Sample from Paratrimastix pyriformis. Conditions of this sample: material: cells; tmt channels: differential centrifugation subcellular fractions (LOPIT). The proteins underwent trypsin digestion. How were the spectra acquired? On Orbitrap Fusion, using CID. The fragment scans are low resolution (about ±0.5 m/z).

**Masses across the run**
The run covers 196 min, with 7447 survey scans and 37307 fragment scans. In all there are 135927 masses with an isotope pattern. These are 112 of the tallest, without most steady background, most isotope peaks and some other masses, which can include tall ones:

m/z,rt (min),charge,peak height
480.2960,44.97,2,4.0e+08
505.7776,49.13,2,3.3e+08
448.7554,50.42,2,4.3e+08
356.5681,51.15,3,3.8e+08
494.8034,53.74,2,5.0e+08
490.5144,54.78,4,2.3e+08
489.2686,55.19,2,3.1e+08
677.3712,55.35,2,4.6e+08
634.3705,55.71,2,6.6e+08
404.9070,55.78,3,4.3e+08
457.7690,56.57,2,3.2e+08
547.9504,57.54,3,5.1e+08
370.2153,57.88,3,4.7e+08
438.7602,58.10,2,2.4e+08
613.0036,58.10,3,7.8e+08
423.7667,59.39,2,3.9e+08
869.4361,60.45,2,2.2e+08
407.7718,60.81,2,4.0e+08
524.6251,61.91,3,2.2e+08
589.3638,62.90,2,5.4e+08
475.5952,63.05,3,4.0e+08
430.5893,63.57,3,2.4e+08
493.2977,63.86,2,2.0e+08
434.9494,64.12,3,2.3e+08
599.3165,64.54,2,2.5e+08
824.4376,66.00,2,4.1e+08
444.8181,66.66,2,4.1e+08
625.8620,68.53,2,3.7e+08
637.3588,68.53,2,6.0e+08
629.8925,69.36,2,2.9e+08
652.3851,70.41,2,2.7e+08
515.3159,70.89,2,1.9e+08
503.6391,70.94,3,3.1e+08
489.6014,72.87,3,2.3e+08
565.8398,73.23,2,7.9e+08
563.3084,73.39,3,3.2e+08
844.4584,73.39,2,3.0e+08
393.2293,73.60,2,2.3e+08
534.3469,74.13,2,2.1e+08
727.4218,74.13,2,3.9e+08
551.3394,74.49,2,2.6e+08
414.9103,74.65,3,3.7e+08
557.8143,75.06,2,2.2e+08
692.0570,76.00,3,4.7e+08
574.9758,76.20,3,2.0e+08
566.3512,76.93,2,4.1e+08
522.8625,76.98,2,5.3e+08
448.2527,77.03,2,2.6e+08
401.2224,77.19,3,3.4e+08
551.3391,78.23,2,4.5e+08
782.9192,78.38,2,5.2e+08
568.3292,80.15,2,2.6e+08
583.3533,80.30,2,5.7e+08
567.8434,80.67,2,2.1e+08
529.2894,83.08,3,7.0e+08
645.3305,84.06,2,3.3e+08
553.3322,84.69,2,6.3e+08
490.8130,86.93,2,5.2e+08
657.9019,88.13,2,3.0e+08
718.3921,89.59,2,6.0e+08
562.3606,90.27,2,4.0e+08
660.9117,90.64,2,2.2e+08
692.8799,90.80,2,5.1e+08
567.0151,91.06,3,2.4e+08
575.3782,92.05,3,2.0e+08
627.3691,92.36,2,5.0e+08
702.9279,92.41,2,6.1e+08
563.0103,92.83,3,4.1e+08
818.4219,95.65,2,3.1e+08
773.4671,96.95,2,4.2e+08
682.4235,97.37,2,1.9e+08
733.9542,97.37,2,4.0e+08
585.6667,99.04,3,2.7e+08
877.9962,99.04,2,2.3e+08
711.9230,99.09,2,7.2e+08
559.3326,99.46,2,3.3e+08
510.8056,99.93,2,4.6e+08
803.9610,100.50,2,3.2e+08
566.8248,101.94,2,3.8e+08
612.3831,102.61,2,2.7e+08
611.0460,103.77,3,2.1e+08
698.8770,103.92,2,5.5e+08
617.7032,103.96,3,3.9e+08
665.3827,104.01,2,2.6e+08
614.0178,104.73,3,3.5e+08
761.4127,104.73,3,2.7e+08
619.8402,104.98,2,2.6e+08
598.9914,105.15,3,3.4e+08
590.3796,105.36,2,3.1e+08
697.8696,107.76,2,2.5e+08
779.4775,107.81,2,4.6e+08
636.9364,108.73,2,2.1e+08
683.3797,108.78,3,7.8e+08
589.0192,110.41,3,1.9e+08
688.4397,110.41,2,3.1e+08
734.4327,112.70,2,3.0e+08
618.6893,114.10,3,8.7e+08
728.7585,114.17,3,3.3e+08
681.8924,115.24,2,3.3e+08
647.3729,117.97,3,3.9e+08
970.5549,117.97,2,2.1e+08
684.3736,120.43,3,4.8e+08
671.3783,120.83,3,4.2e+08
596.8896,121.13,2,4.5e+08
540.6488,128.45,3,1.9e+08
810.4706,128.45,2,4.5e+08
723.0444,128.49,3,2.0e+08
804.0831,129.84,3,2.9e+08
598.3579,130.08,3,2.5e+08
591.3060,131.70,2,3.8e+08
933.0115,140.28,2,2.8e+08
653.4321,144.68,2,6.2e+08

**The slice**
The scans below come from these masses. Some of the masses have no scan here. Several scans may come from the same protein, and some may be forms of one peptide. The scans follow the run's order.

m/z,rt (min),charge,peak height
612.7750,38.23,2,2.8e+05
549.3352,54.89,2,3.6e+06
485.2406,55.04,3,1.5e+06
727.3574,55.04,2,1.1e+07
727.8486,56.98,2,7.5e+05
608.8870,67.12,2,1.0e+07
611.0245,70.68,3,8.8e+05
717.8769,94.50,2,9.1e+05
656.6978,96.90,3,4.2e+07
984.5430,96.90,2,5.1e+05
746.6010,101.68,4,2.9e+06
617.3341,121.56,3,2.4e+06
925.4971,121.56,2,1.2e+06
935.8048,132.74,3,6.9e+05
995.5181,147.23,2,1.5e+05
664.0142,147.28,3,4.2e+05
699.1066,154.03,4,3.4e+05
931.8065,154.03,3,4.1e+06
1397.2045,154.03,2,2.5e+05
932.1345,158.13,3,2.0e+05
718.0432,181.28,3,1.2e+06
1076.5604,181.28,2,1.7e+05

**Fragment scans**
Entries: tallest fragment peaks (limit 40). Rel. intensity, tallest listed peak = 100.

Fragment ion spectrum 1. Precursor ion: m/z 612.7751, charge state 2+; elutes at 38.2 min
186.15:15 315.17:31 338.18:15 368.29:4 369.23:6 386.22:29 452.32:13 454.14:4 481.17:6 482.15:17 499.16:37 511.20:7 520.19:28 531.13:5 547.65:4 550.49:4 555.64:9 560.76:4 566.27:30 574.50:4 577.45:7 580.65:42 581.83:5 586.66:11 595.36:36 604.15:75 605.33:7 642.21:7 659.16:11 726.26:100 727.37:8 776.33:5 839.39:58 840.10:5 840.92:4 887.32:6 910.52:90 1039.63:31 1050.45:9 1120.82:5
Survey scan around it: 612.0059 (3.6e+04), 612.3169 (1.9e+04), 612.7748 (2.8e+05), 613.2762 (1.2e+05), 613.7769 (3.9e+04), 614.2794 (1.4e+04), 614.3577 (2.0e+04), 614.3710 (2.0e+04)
Ion assignments:
y2 +YR 338.18
y3 +N 452.32
y4 +N 566.27
y5 +C[Carbamidomethyl] 726.26
y6 +L 839.39
y7 +A 910.52
y8 +E 1039.63
y8²⁺ 520.19
y9²⁺ +A 555.64
b2 +NA 186.15
b3 +E 315.17
b4 +A 386.22
b5 +L 499.16
b6 +C[Carbamidomethyl] 659.16
b8 +NN 887.32
b9 +Y 1050.45
y8-H2O²⁺ 511.20
b4-H2O 368.29
b4-NH3 369.23
b5-H2O 481.17
b5-NH3 482.15
b6-NH3 642.21
prec-H2O²⁺ 604.15
y5 M+1 727.37
ID: NAEALC[Carbamidomethyl]NNYR
Estimated confidence: secure
From: Uncharacterized protein (PAPYR_4804, A0ABQ8UJ80)

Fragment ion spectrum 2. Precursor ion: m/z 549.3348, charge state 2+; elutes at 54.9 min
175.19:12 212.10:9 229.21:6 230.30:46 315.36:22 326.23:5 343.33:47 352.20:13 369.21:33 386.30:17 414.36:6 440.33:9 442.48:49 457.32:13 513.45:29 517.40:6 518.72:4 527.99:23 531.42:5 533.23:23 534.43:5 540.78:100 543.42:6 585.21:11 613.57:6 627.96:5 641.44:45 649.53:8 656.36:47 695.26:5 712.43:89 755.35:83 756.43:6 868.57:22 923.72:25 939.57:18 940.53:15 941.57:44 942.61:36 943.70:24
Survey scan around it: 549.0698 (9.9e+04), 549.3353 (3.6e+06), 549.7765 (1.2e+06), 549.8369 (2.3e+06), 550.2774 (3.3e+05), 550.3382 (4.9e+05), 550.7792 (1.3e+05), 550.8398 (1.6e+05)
Ion assignments:
y1 +R 175.19
y3 +PN 386.30
y4 +A 457.32
y4²⁺ 229.21
y6 +AQ 656.36
y7 +V 755.35
b1 +[TMT6plex]-L 343.33
b2 +V 442.48
b3 +A 513.45
b4 +Q 641.44
b5 +A 712.43
b7 +PN 923.72
y3-NH3 369.21
y4-NH3 440.33
a1 315.36
a2 414.36
a4 613.57
prec-H2O²⁺ 540.78
y7 M+1 756.43
ID: [TMT6plex]-LVAQAPNR
Estimated confidence: secure
From: RBR-type E3 ubiquitin transferase (PAPYR_625, A0ABQ8V0M3)

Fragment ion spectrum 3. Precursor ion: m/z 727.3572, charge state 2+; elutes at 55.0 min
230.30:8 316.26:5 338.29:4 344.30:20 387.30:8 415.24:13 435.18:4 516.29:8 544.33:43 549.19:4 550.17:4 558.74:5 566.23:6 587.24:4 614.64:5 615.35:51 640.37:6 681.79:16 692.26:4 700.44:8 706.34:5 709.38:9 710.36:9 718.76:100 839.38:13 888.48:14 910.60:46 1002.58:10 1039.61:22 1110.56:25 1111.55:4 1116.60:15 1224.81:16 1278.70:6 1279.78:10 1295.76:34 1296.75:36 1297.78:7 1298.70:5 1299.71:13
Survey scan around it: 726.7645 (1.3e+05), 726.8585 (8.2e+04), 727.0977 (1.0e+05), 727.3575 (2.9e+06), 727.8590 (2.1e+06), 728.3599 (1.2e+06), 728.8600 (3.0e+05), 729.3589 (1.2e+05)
Against scan 1, the neutral mass is about 229.16 Da heavier. Recurring here: that scan's y2, y4, y6, y7 and y8. Shifted by that mass: that scan's b2 to 415.24, b3 to 544.33, b4 to 615.35, b6 to 888.48, b8 to 1116.60.
Ion assignments:
y2 +YR 338.29
y4 +NN 566.23
y6 +LC[Carbamidomethyl] 839.38
y7 +A 910.60
y8 +E 1039.61
y9 +A 1110.56
b1 +[TMT6plex]-N 344.30
b2 +A 415.24
b3 +E 544.33
b4 +A 615.35
b6 +LC[Carbamidomethyl] 888.48
b7 +N 1002.58
b8 +N 1116.60
b9 +Y 1279.78
y3-NH3 435.18
y4-NH3 549.19
y5-NH3 709.38
b5-H2O 710.36
a1 316.26
a2 387.30
a3 516.29
a5 700.44
prec-H2O²⁺ 718.76
y9 M+1 1111.55
ID: [TMT6plex]-NAEALC[Carbamidomethyl]NNYR
Estimated confidence: secure
From: Uncharacterized protein (PAPYR_4804, A0ABQ8UJ80)

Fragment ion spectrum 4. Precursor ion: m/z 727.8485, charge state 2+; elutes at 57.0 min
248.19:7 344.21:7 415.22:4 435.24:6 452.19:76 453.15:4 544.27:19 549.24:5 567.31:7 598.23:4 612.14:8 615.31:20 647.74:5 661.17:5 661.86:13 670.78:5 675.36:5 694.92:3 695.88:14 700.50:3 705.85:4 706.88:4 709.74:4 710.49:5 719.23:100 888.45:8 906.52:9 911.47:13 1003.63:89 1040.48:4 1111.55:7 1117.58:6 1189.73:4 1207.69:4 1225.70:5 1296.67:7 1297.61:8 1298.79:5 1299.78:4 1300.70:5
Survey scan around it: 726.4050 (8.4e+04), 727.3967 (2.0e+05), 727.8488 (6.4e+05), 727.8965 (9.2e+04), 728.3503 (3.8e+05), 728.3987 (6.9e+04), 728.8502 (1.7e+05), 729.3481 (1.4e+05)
Compared with scan 3, the neutral mass is about 0.98 Da heavier. Shared peaks include scan 3's b1, b2, b3, b4 and b6.
Ion assignments:
y3 +NYR 452.19
y4 +N[Deamidated] 567.31
y7 +ALC[Carbamidomethyl] 911.47
y8 +E 1040.48
y9 +A 1111.55
b1 +[TMT6plex]-N 344.21
b2 +A 415.22
b3 +E 544.27
b4 +A 615.31
b6 +LC[Carbamidomethyl] 888.45
b7 +N[Deamidated] 1003.63
b8 +N 1117.58
y3-NH3 435.24
y4-H2O 549.24
b4-NH3 598.23
b5-H2O 710.49
a5 700.50
prec-H2O²⁺ 719.23
y3 M+1 453.15
ID: [TMT6plex]-NAEALC[Carbamidomethyl]N[Deamidated]NYR
Estimated confidence: secure
From: Uncharacterized protein (PAPYR_4804, A0ABQ8UJ80)

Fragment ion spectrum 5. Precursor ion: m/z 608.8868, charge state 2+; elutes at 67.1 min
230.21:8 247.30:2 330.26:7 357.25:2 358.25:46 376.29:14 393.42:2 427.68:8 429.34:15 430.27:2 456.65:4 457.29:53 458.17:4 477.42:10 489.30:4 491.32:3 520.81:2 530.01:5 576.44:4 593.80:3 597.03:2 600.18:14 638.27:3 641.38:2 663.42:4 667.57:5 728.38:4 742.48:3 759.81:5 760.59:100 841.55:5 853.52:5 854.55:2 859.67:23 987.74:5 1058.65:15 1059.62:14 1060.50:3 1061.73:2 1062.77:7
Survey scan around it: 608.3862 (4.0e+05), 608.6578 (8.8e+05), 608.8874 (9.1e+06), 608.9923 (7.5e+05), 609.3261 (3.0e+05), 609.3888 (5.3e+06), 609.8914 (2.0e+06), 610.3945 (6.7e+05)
Ion assignments:
y1 +K[TMT6plex] 376.29
y2 +I 489.30
y3 +S 576.44
y4 +S 663.42
y5 +P 760.59
y6 +V 859.67
b1 +[TMT6plex]-Q 358.25
b2 +V 457.29
b4 +PS 641.38
b5 +S 728.38
y5-H2O 742.48
a1 330.26
a2 429.34
prec-H2O²⁺ 600.18
b2 M+1 458.17
ID: [TMT6plex]-QVPSSIK[TMT6plex]
Estimated confidence: secure
From: Uncharacterized protein (PAPYR_4804, A0ABQ8UJ80)

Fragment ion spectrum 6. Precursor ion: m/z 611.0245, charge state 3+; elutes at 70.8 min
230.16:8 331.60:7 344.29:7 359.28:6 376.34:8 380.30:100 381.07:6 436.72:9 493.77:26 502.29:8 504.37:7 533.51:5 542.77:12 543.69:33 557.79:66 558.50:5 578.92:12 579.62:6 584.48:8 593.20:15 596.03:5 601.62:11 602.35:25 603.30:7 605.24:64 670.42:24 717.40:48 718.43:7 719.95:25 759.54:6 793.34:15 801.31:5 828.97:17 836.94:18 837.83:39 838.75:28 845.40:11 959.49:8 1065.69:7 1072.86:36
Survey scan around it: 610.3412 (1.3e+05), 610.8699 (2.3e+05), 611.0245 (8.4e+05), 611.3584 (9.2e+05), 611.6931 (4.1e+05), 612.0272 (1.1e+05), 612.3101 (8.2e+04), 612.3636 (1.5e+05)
Ion assignments:
y6 717.40
y6²⁺ 359.28
y7 +Q 845.40
y8 +N 959.49
y9 +I 1072.86
b3 +[TMT6plex]-K[TMT6plex]GD 759.54
b3²⁺ 380.30
b4²⁺ +I 436.72
b5²⁺ +N 493.77
b6²⁺ +Q 557.79
b8²⁺ +PQ 670.42
b9²⁺ +V 719.95
b10²⁺ +F 793.34
b11²⁺ +A 828.97
y3-NH3 376.34
y5-H2O 602.35
prec-H2O³⁺ 605.24
y6 M+1 718.43
ID: [TMT6plex]-K[TMT6plex]GDINQPQVFAR
Estimated confidence: secure
From: Importin subunit alpha-1a (PAPYR_1830, A0ABQ8UVE2)

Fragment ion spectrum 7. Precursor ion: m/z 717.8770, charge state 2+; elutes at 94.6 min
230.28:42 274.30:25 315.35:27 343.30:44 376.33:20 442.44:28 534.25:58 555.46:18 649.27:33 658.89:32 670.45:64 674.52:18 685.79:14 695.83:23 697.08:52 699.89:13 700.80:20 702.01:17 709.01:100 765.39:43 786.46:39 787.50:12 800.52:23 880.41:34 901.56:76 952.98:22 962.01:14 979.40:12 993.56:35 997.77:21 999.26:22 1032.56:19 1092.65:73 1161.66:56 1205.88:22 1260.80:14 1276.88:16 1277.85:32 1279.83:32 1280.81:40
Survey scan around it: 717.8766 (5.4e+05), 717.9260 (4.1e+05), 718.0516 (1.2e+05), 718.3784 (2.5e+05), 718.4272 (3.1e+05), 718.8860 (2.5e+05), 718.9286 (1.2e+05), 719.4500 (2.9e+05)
Ion assignments:
y2 +VR 274.30
y4 +ME 534.25
y5 +D 649.27
y8 +NTD 979.40
y9 +L 1092.65
b1 +[TMT6plex]-I 343.30
b5 786.46
b6 +D 901.56
b7 +M 1032.56
b8 +E 1161.66
b9 +V 1260.80
a1 315.35
prec-H2O²⁺ 709.01
b5 M+1 787.50
ID: [TMT6plex]-ILNTDDMEVR
Estimated confidence: probable
From: Importin subunit alpha-1a (PAPYR_1830, A0ABQ8UVE2)

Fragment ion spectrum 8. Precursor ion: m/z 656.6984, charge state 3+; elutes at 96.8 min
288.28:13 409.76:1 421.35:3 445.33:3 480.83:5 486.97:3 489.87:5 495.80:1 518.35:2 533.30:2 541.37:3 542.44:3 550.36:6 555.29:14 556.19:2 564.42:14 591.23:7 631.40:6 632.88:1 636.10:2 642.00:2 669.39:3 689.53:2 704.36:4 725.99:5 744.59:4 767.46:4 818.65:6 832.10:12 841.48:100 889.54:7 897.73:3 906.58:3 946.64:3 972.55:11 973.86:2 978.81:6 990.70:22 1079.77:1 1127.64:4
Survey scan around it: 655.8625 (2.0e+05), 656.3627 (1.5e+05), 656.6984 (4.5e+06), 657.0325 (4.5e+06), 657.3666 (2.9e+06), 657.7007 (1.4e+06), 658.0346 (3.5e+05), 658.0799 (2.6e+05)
Ion assignments:
y2 +LR 288.28
y4 +TE 518.35
y5 +I 631.40
y6 +I 744.59
y7 +P 841.48
y7²⁺ 421.35
y8 +H 978.81
y8²⁺ 489.87
y9 +T 1079.77
b3 +[TMT6plex]-TME 591.23
b4 +I 704.36
b5 +N 818.65
b6 +A 889.54
b7 +T 990.70
b8 +H 1127.64
b8²⁺ 564.42
b10²⁺ +PI 669.39
b11²⁺ +I 725.99
b14²⁺ +TEL 897.73
y8-H2O²⁺ 480.83
b7-H2O 972.55
b7-H2O²⁺ 486.97
b8-H2O²⁺ 555.29
b12-H2O²⁺ 767.46
b13-H2O²⁺ 832.10
ID: [TMT6plex]-TMEINATHPIITELR
Estimated confidence: secure
From: Heat shock cognate protein 80 (PAPYR_10230, A0ABQ8UAM0)

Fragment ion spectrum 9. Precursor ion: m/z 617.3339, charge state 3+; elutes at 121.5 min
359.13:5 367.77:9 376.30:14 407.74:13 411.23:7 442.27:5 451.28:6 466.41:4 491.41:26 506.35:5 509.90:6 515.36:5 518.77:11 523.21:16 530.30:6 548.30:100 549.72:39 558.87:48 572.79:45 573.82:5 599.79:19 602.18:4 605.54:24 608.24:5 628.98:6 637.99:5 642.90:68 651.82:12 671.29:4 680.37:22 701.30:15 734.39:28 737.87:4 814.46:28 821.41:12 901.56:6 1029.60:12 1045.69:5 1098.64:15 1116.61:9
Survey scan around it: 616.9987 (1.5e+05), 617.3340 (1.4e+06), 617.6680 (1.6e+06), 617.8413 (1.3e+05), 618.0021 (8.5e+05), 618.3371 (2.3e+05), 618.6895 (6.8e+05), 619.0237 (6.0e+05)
Ion assignments:
y1 +K[TMT6plex] 376.30
y2 +D 491.41
y3 +G 548.30
y4 +W 734.39
y4²⁺ 367.77
y5 +S 821.41
y5²⁺ 411.23
y7²⁺ +SQ 518.77
b3 +[TMT6plex]-GWE 602.18
b4 +V 701.30
b5 +I 814.46
b5²⁺ 407.74
b6 +S 901.56
b6²⁺ 451.28
b7 +Q 1029.60
b7²⁺ 515.36
b8 +S 1116.61
b8²⁺ 558.87
b9²⁺ +W 651.82
b11²⁺ +GD 737.87
y3-H2O 530.30
y6-H2O²⁺ 466.41
y7-H2O²⁺ 509.90
b6-H2O²⁺ 442.27
b7-H2O²⁺ 506.35
b8-H2O 1098.64
b8-H2O²⁺ 549.72
b9-H2O²⁺ 642.90
b10-H2O²⁺ 671.29
b10²⁺ or y10-H2O²⁺ 680.37
ID: [TMT6plex]-GWEVISQSWGDK[TMT6plex]
Estimated confidence: secure
From: Uncharacterized protein (PAPYR_1425, A0ABQ8USX0)

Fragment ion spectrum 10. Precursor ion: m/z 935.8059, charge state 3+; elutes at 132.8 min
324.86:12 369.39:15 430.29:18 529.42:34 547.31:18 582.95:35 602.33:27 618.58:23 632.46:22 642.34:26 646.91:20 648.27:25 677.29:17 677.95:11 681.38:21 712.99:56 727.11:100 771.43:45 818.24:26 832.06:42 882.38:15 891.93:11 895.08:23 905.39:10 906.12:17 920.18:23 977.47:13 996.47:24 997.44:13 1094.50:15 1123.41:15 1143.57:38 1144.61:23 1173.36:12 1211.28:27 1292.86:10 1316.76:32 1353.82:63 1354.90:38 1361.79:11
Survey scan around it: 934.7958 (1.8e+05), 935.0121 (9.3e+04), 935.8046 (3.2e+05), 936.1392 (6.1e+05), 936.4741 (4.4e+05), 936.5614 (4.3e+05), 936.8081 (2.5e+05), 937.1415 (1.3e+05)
Ion assignments:
y6 632.46
y8 +SY 882.38
y9 +N 996.47
y10 +F 1143.57
y12 +PI 1353.82
y12²⁺ 677.29
b3 +[TMT6plex]-RFD 648.27
b3²⁺ 324.86
b5 +GL 818.24
b7²⁺ +FQ 547.31
b8²⁺ +A 582.95
b9²⁺ +A 618.58
b10 +G 1292.86
b10²⁺ 646.91
b11²⁺ +C[Carbamidomethyl] 727.11
b13²⁺ +PI 832.06
b14²⁺ +F 905.39
b18²⁺ 1123.41
y9 M+1 997.44
y10 M+1 1144.61
y12 M+1 1354.90
ID: [TMT6plex]-RFDGLFQAAGC[Carbamidomethyl]PIFNSYAVTADR
Estimated confidence: secure
From: Uncharacterized protein (PAPYR_1425, A0ABQ8USX0)

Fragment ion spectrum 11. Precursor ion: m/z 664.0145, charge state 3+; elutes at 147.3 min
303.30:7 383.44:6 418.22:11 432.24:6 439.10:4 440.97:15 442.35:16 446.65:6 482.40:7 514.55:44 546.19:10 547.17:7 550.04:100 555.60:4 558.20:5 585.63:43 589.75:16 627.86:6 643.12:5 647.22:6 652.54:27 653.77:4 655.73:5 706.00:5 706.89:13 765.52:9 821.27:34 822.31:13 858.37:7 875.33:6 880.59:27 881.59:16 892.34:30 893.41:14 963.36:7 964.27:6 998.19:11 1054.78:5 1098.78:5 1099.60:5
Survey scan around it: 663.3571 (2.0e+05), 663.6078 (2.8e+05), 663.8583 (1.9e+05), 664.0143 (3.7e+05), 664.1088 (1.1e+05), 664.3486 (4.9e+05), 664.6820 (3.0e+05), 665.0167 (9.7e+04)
Ion assignments:
y2 +QR 303.30
y3 +D 418.22
y4 +Q 546.19
y6 +DC[Carbamidomethyl] 821.27
y7 +A 892.34
y7²⁺ 446.65
y8 +A 963.36
y8²⁺ 482.40
y9²⁺ +F 555.60
b2 +[TMT6plex]-LV 442.35
b4 +PL 652.54
b5 +L 765.52
b6 +D 880.59
b6²⁺ 440.97
b7²⁺ +F 514.55
b8 +A 1098.78
b8²⁺ 550.04
b9²⁺ +A 585.63
b10²⁺ +D 643.12
y7-NH3 875.33
y6 M+1 822.31
b6 M+1 881.59
y7 M+1 893.41
ID: [TMT6plex]-LVPLLDFAADC[Carbamidomethyl]QDQR
Estimated confidence: secure
From: Importin subunit alpha-1a (PAPYR_1830, A0ABQ8UVE2)

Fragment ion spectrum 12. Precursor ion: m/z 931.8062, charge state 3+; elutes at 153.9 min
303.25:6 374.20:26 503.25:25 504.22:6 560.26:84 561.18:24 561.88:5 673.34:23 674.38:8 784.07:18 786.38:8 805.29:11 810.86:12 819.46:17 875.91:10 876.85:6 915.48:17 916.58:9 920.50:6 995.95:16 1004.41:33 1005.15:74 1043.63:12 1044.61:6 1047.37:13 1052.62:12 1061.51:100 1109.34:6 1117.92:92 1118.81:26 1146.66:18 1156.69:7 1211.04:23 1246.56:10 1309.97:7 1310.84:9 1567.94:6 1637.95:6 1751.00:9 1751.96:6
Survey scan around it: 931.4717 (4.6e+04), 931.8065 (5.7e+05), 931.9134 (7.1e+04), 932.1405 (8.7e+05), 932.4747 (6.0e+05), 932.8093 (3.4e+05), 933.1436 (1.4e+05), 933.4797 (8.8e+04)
Ion assignments:
y2 +QR 303.25
y3 +A 374.20
y4 +E 503.25
y5 +G 560.26
y6 +I 673.34
y7 +L 786.38
y8 +E 915.48
y9 +Q 1043.63
y10 +L 1156.69
b5 805.29
b12²⁺ 784.07
b13 +A 1637.95
b13²⁺ 819.46
b14 +L 1751.00
b14²⁺ 875.91
b16²⁺ +QE 1004.41
b17²⁺ +L 1061.51
b18²⁺ +I 1117.92
b20²⁺ +GE 1211.04
b21²⁺ +A 1246.56
b22²⁺ +Q 1309.97
b13-H2O²⁺ or b13-NH3²⁺ 810.86
b16-H2O²⁺ or b16-NH3²⁺ 995.95
y4 M+1 504.22
y5 M+1 561.18
y8 M+1 916.58
y9 M+1 1044.61
b14 M+1 1751.96
ID: [TMT6plex]-SINFNGGQFDQEALQELIGEAQR
Estimated confidence: secure
From: Uncharacterized protein (PAPYR_4804, A0ABQ8UJ80)

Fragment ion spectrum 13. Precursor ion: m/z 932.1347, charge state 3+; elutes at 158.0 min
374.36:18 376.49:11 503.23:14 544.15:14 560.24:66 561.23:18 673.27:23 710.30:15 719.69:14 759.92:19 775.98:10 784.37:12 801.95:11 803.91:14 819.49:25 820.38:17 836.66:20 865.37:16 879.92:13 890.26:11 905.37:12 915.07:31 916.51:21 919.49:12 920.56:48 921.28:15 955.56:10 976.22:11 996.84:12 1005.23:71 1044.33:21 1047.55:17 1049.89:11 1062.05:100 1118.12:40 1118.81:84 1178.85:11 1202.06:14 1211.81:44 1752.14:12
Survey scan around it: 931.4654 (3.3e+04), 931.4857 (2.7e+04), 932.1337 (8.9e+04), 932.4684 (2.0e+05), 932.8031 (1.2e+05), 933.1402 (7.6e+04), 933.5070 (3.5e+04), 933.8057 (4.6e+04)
Ion assignments:
y3 +AQR 374.36
y4 +E 503.23
y5 +G 560.24
y6 +I 673.27
y8 +EL 915.07
y9 +Q[Deamidated] 1044.33
b3 +[TMT6plex]-SIN 544.15
b7 919.49
b8 +Q 1047.55
b11²⁺ +FDQ 719.69
b12²⁺ +E 784.37
b13²⁺ +A 819.49
b16²⁺ +LQ[Deamidated]E 1005.23
b18²⁺ +LI 1118.12
y15-H2O²⁺ 865.37
b11-H2O²⁺ 710.30
b20-H2O²⁺ 1202.06
y5 M+1 561.23
ID: [TMT6plex]-SINFNGGQFDQEALQ[Deamidated]ELIGEAQR
Estimated confidence: outside chance
Not ruled out: [TMT6plex]-SINFNGGQFDQ[Deamidated]EALQELIGEAQR, outside chance; [TMT6plex]-SINFN[Deamidated]GGQFDQEALQELIGEAQR, outside chance
From: Uncharacterized protein (PAPYR_4804, A0ABQ8UJ80), if the peptide is right

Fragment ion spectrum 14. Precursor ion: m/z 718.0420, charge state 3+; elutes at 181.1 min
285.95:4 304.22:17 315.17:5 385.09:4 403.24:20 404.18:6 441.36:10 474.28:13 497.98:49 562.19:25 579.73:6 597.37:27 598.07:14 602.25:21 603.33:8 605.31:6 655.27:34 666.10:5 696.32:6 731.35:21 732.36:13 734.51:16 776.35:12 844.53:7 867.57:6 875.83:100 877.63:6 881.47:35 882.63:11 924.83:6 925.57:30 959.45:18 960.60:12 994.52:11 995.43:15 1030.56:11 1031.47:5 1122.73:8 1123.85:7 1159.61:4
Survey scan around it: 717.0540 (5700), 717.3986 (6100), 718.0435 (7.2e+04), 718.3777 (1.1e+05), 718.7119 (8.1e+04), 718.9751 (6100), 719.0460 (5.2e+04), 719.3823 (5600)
Ion assignments:
y2 +ER 304.22
y3 +V 403.24
y4 +A 474.28
y5 +Q 602.25
y6 +E 731.35
y7 +L 844.53
y8 +D 959.45
y9 +A 1030.56
y10²⁺ +Q 579.73
b3 +[TMT6plex]-DLF 605.31
b4 +E 734.51
b5 +F 881.47
b6 +L 994.52
b6²⁺ 497.98
b7 +Q 1122.73
b8²⁺ +A 597.37
b9²⁺ +D 655.27
b11²⁺ +LE 776.35
b13²⁺ +QA 875.83
y3 M+1 404.18
y5 M+1 603.33
b5 M+1 882.63
y8 M+1 960.60
y9 M+1 1031.47
b7 M+1 1123.85
ID: [TMT6plex]-DLFEFLQADLEQAVER
Estimated confidence: secure
From: RBR-type E3 ubiquitin transferase (PAPYR_625, A0ABQ8V0M3)

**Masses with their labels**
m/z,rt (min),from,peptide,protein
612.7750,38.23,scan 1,NAEALC[Carbamidomethyl]NNYR,Uncharacterized protein (A0ABQ8UJ80)
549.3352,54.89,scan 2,[TMT6plex]-LVAQAPNR,RBR-type E3 ubiquitin transferase (A0ABQ8V0M3)
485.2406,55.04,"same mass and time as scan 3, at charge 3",[TMT6plex]-NAEALC[Carbamidomethyl]NNYR,Uncharacterized protein (A0ABQ8UJ80)
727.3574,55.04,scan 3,[TMT6plex]-NAEALC[Carbamidomethyl]NNYR,Uncharacterized protein (A0ABQ8UJ80)
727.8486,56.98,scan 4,[TMT6plex]-NAEALC[Carbamidomethyl]N[Deamidated]NYR,Uncharacterized protein (A0ABQ8UJ80)
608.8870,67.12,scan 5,[TMT6plex]-QVPSSIK[TMT6plex],Uncharacterized protein (A0ABQ8UJ80)
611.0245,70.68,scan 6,[TMT6plex]-K[TMT6plex]GDINQPQVFAR,Importin subunit alpha-1a (A0ABQ8UVE2)
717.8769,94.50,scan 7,[TMT6plex]-ILNTDDMEVR,Importin subunit alpha-1a (A0ABQ8UVE2)
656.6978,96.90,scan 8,[TMT6plex]-TMEINATHPIITELR,Heat shock cognate protein 80 (A0ABQ8UAM0)
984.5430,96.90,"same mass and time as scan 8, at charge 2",[TMT6plex]-TMEINATHPIITELR,Heat shock cognate protein 80 (A0ABQ8UAM0)
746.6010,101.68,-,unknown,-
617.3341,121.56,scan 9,[TMT6plex]-GWEVISQSWGDK[TMT6plex],Uncharacterized protein (A0ABQ8USX0)
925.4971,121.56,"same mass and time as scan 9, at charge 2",[TMT6plex]-GWEVISQSWGDK[TMT6plex],Uncharacterized protein (A0ABQ8USX0)
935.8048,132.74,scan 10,[TMT6plex]-RFDGLFQAAGC[Carbamidomethyl]PIFNSYAVTADR,Uncharacterized protein (A0ABQ8USX0)
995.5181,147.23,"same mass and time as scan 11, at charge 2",[TMT6plex]-LVPLLDFAADC[Carbamidomethyl]QDQR,Importin subunit alpha-1a (A0ABQ8UVE2)
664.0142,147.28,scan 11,[TMT6plex]-LVPLLDFAADC[Carbamidomethyl]QDQR,Importin subunit alpha-1a (A0ABQ8UVE2)
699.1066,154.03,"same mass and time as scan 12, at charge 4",[TMT6plex]-SINFNGGQFDQEALQELIGEAQR,Uncharacterized protein (A0ABQ8UJ80)
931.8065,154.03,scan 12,[TMT6plex]-SINFNGGQFDQEALQELIGEAQR,Uncharacterized protein (A0ABQ8UJ80)
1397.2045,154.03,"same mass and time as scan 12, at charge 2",[TMT6plex]-SINFNGGQFDQEALQELIGEAQR,Uncharacterized protein (A0ABQ8UJ80)
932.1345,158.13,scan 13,[TMT6plex]-SINFNGGQFDQEALQ[Deamidated]ELIGEAQR (only a guess),"Uncharacterized protein (A0ABQ8UJ80), if the peptide is right"
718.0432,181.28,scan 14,[TMT6plex]-DLFEFLQADLEQAVER,RBR-type E3 ubiquitin transferase (A0ABQ8V0M3)
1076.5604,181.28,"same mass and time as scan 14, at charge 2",[TMT6plex]-DLFEFLQADLEQAVER,RBR-type E3 ubiquitin transferase (A0ABQ8V0M3)

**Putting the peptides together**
- Scans 1, 3, 4, 5 and 12: 3 peptides of Uncharacterized protein (PAPYR_4804, A0ABQ8UJ80). These scans cover residues 41-57 and 142-164 of its 271 residues. Scan 13 may belong here too.
- Scans 2 and 14: 2 peptides of RBR-type E3 ubiquitin transferase (PAPYR_625, A0ABQ8V0M3). These scans cover residues 418-425 and 474-489 of its 589 residues.
- Scans 6, 7 and 11: 3 peptides of Importin subunit alpha-1a (PAPYR_1830, A0ABQ8UVE2). These scans cover residues 20-31, 1380-1389 and 1417-1431 of its 1525 residues.
- Scans 9 and 10: 2 peptides of Uncharacterized protein (PAPYR_1425, A0ABQ8USX0). These scans cover residues 304-326 and 698-709 of its 709 residues.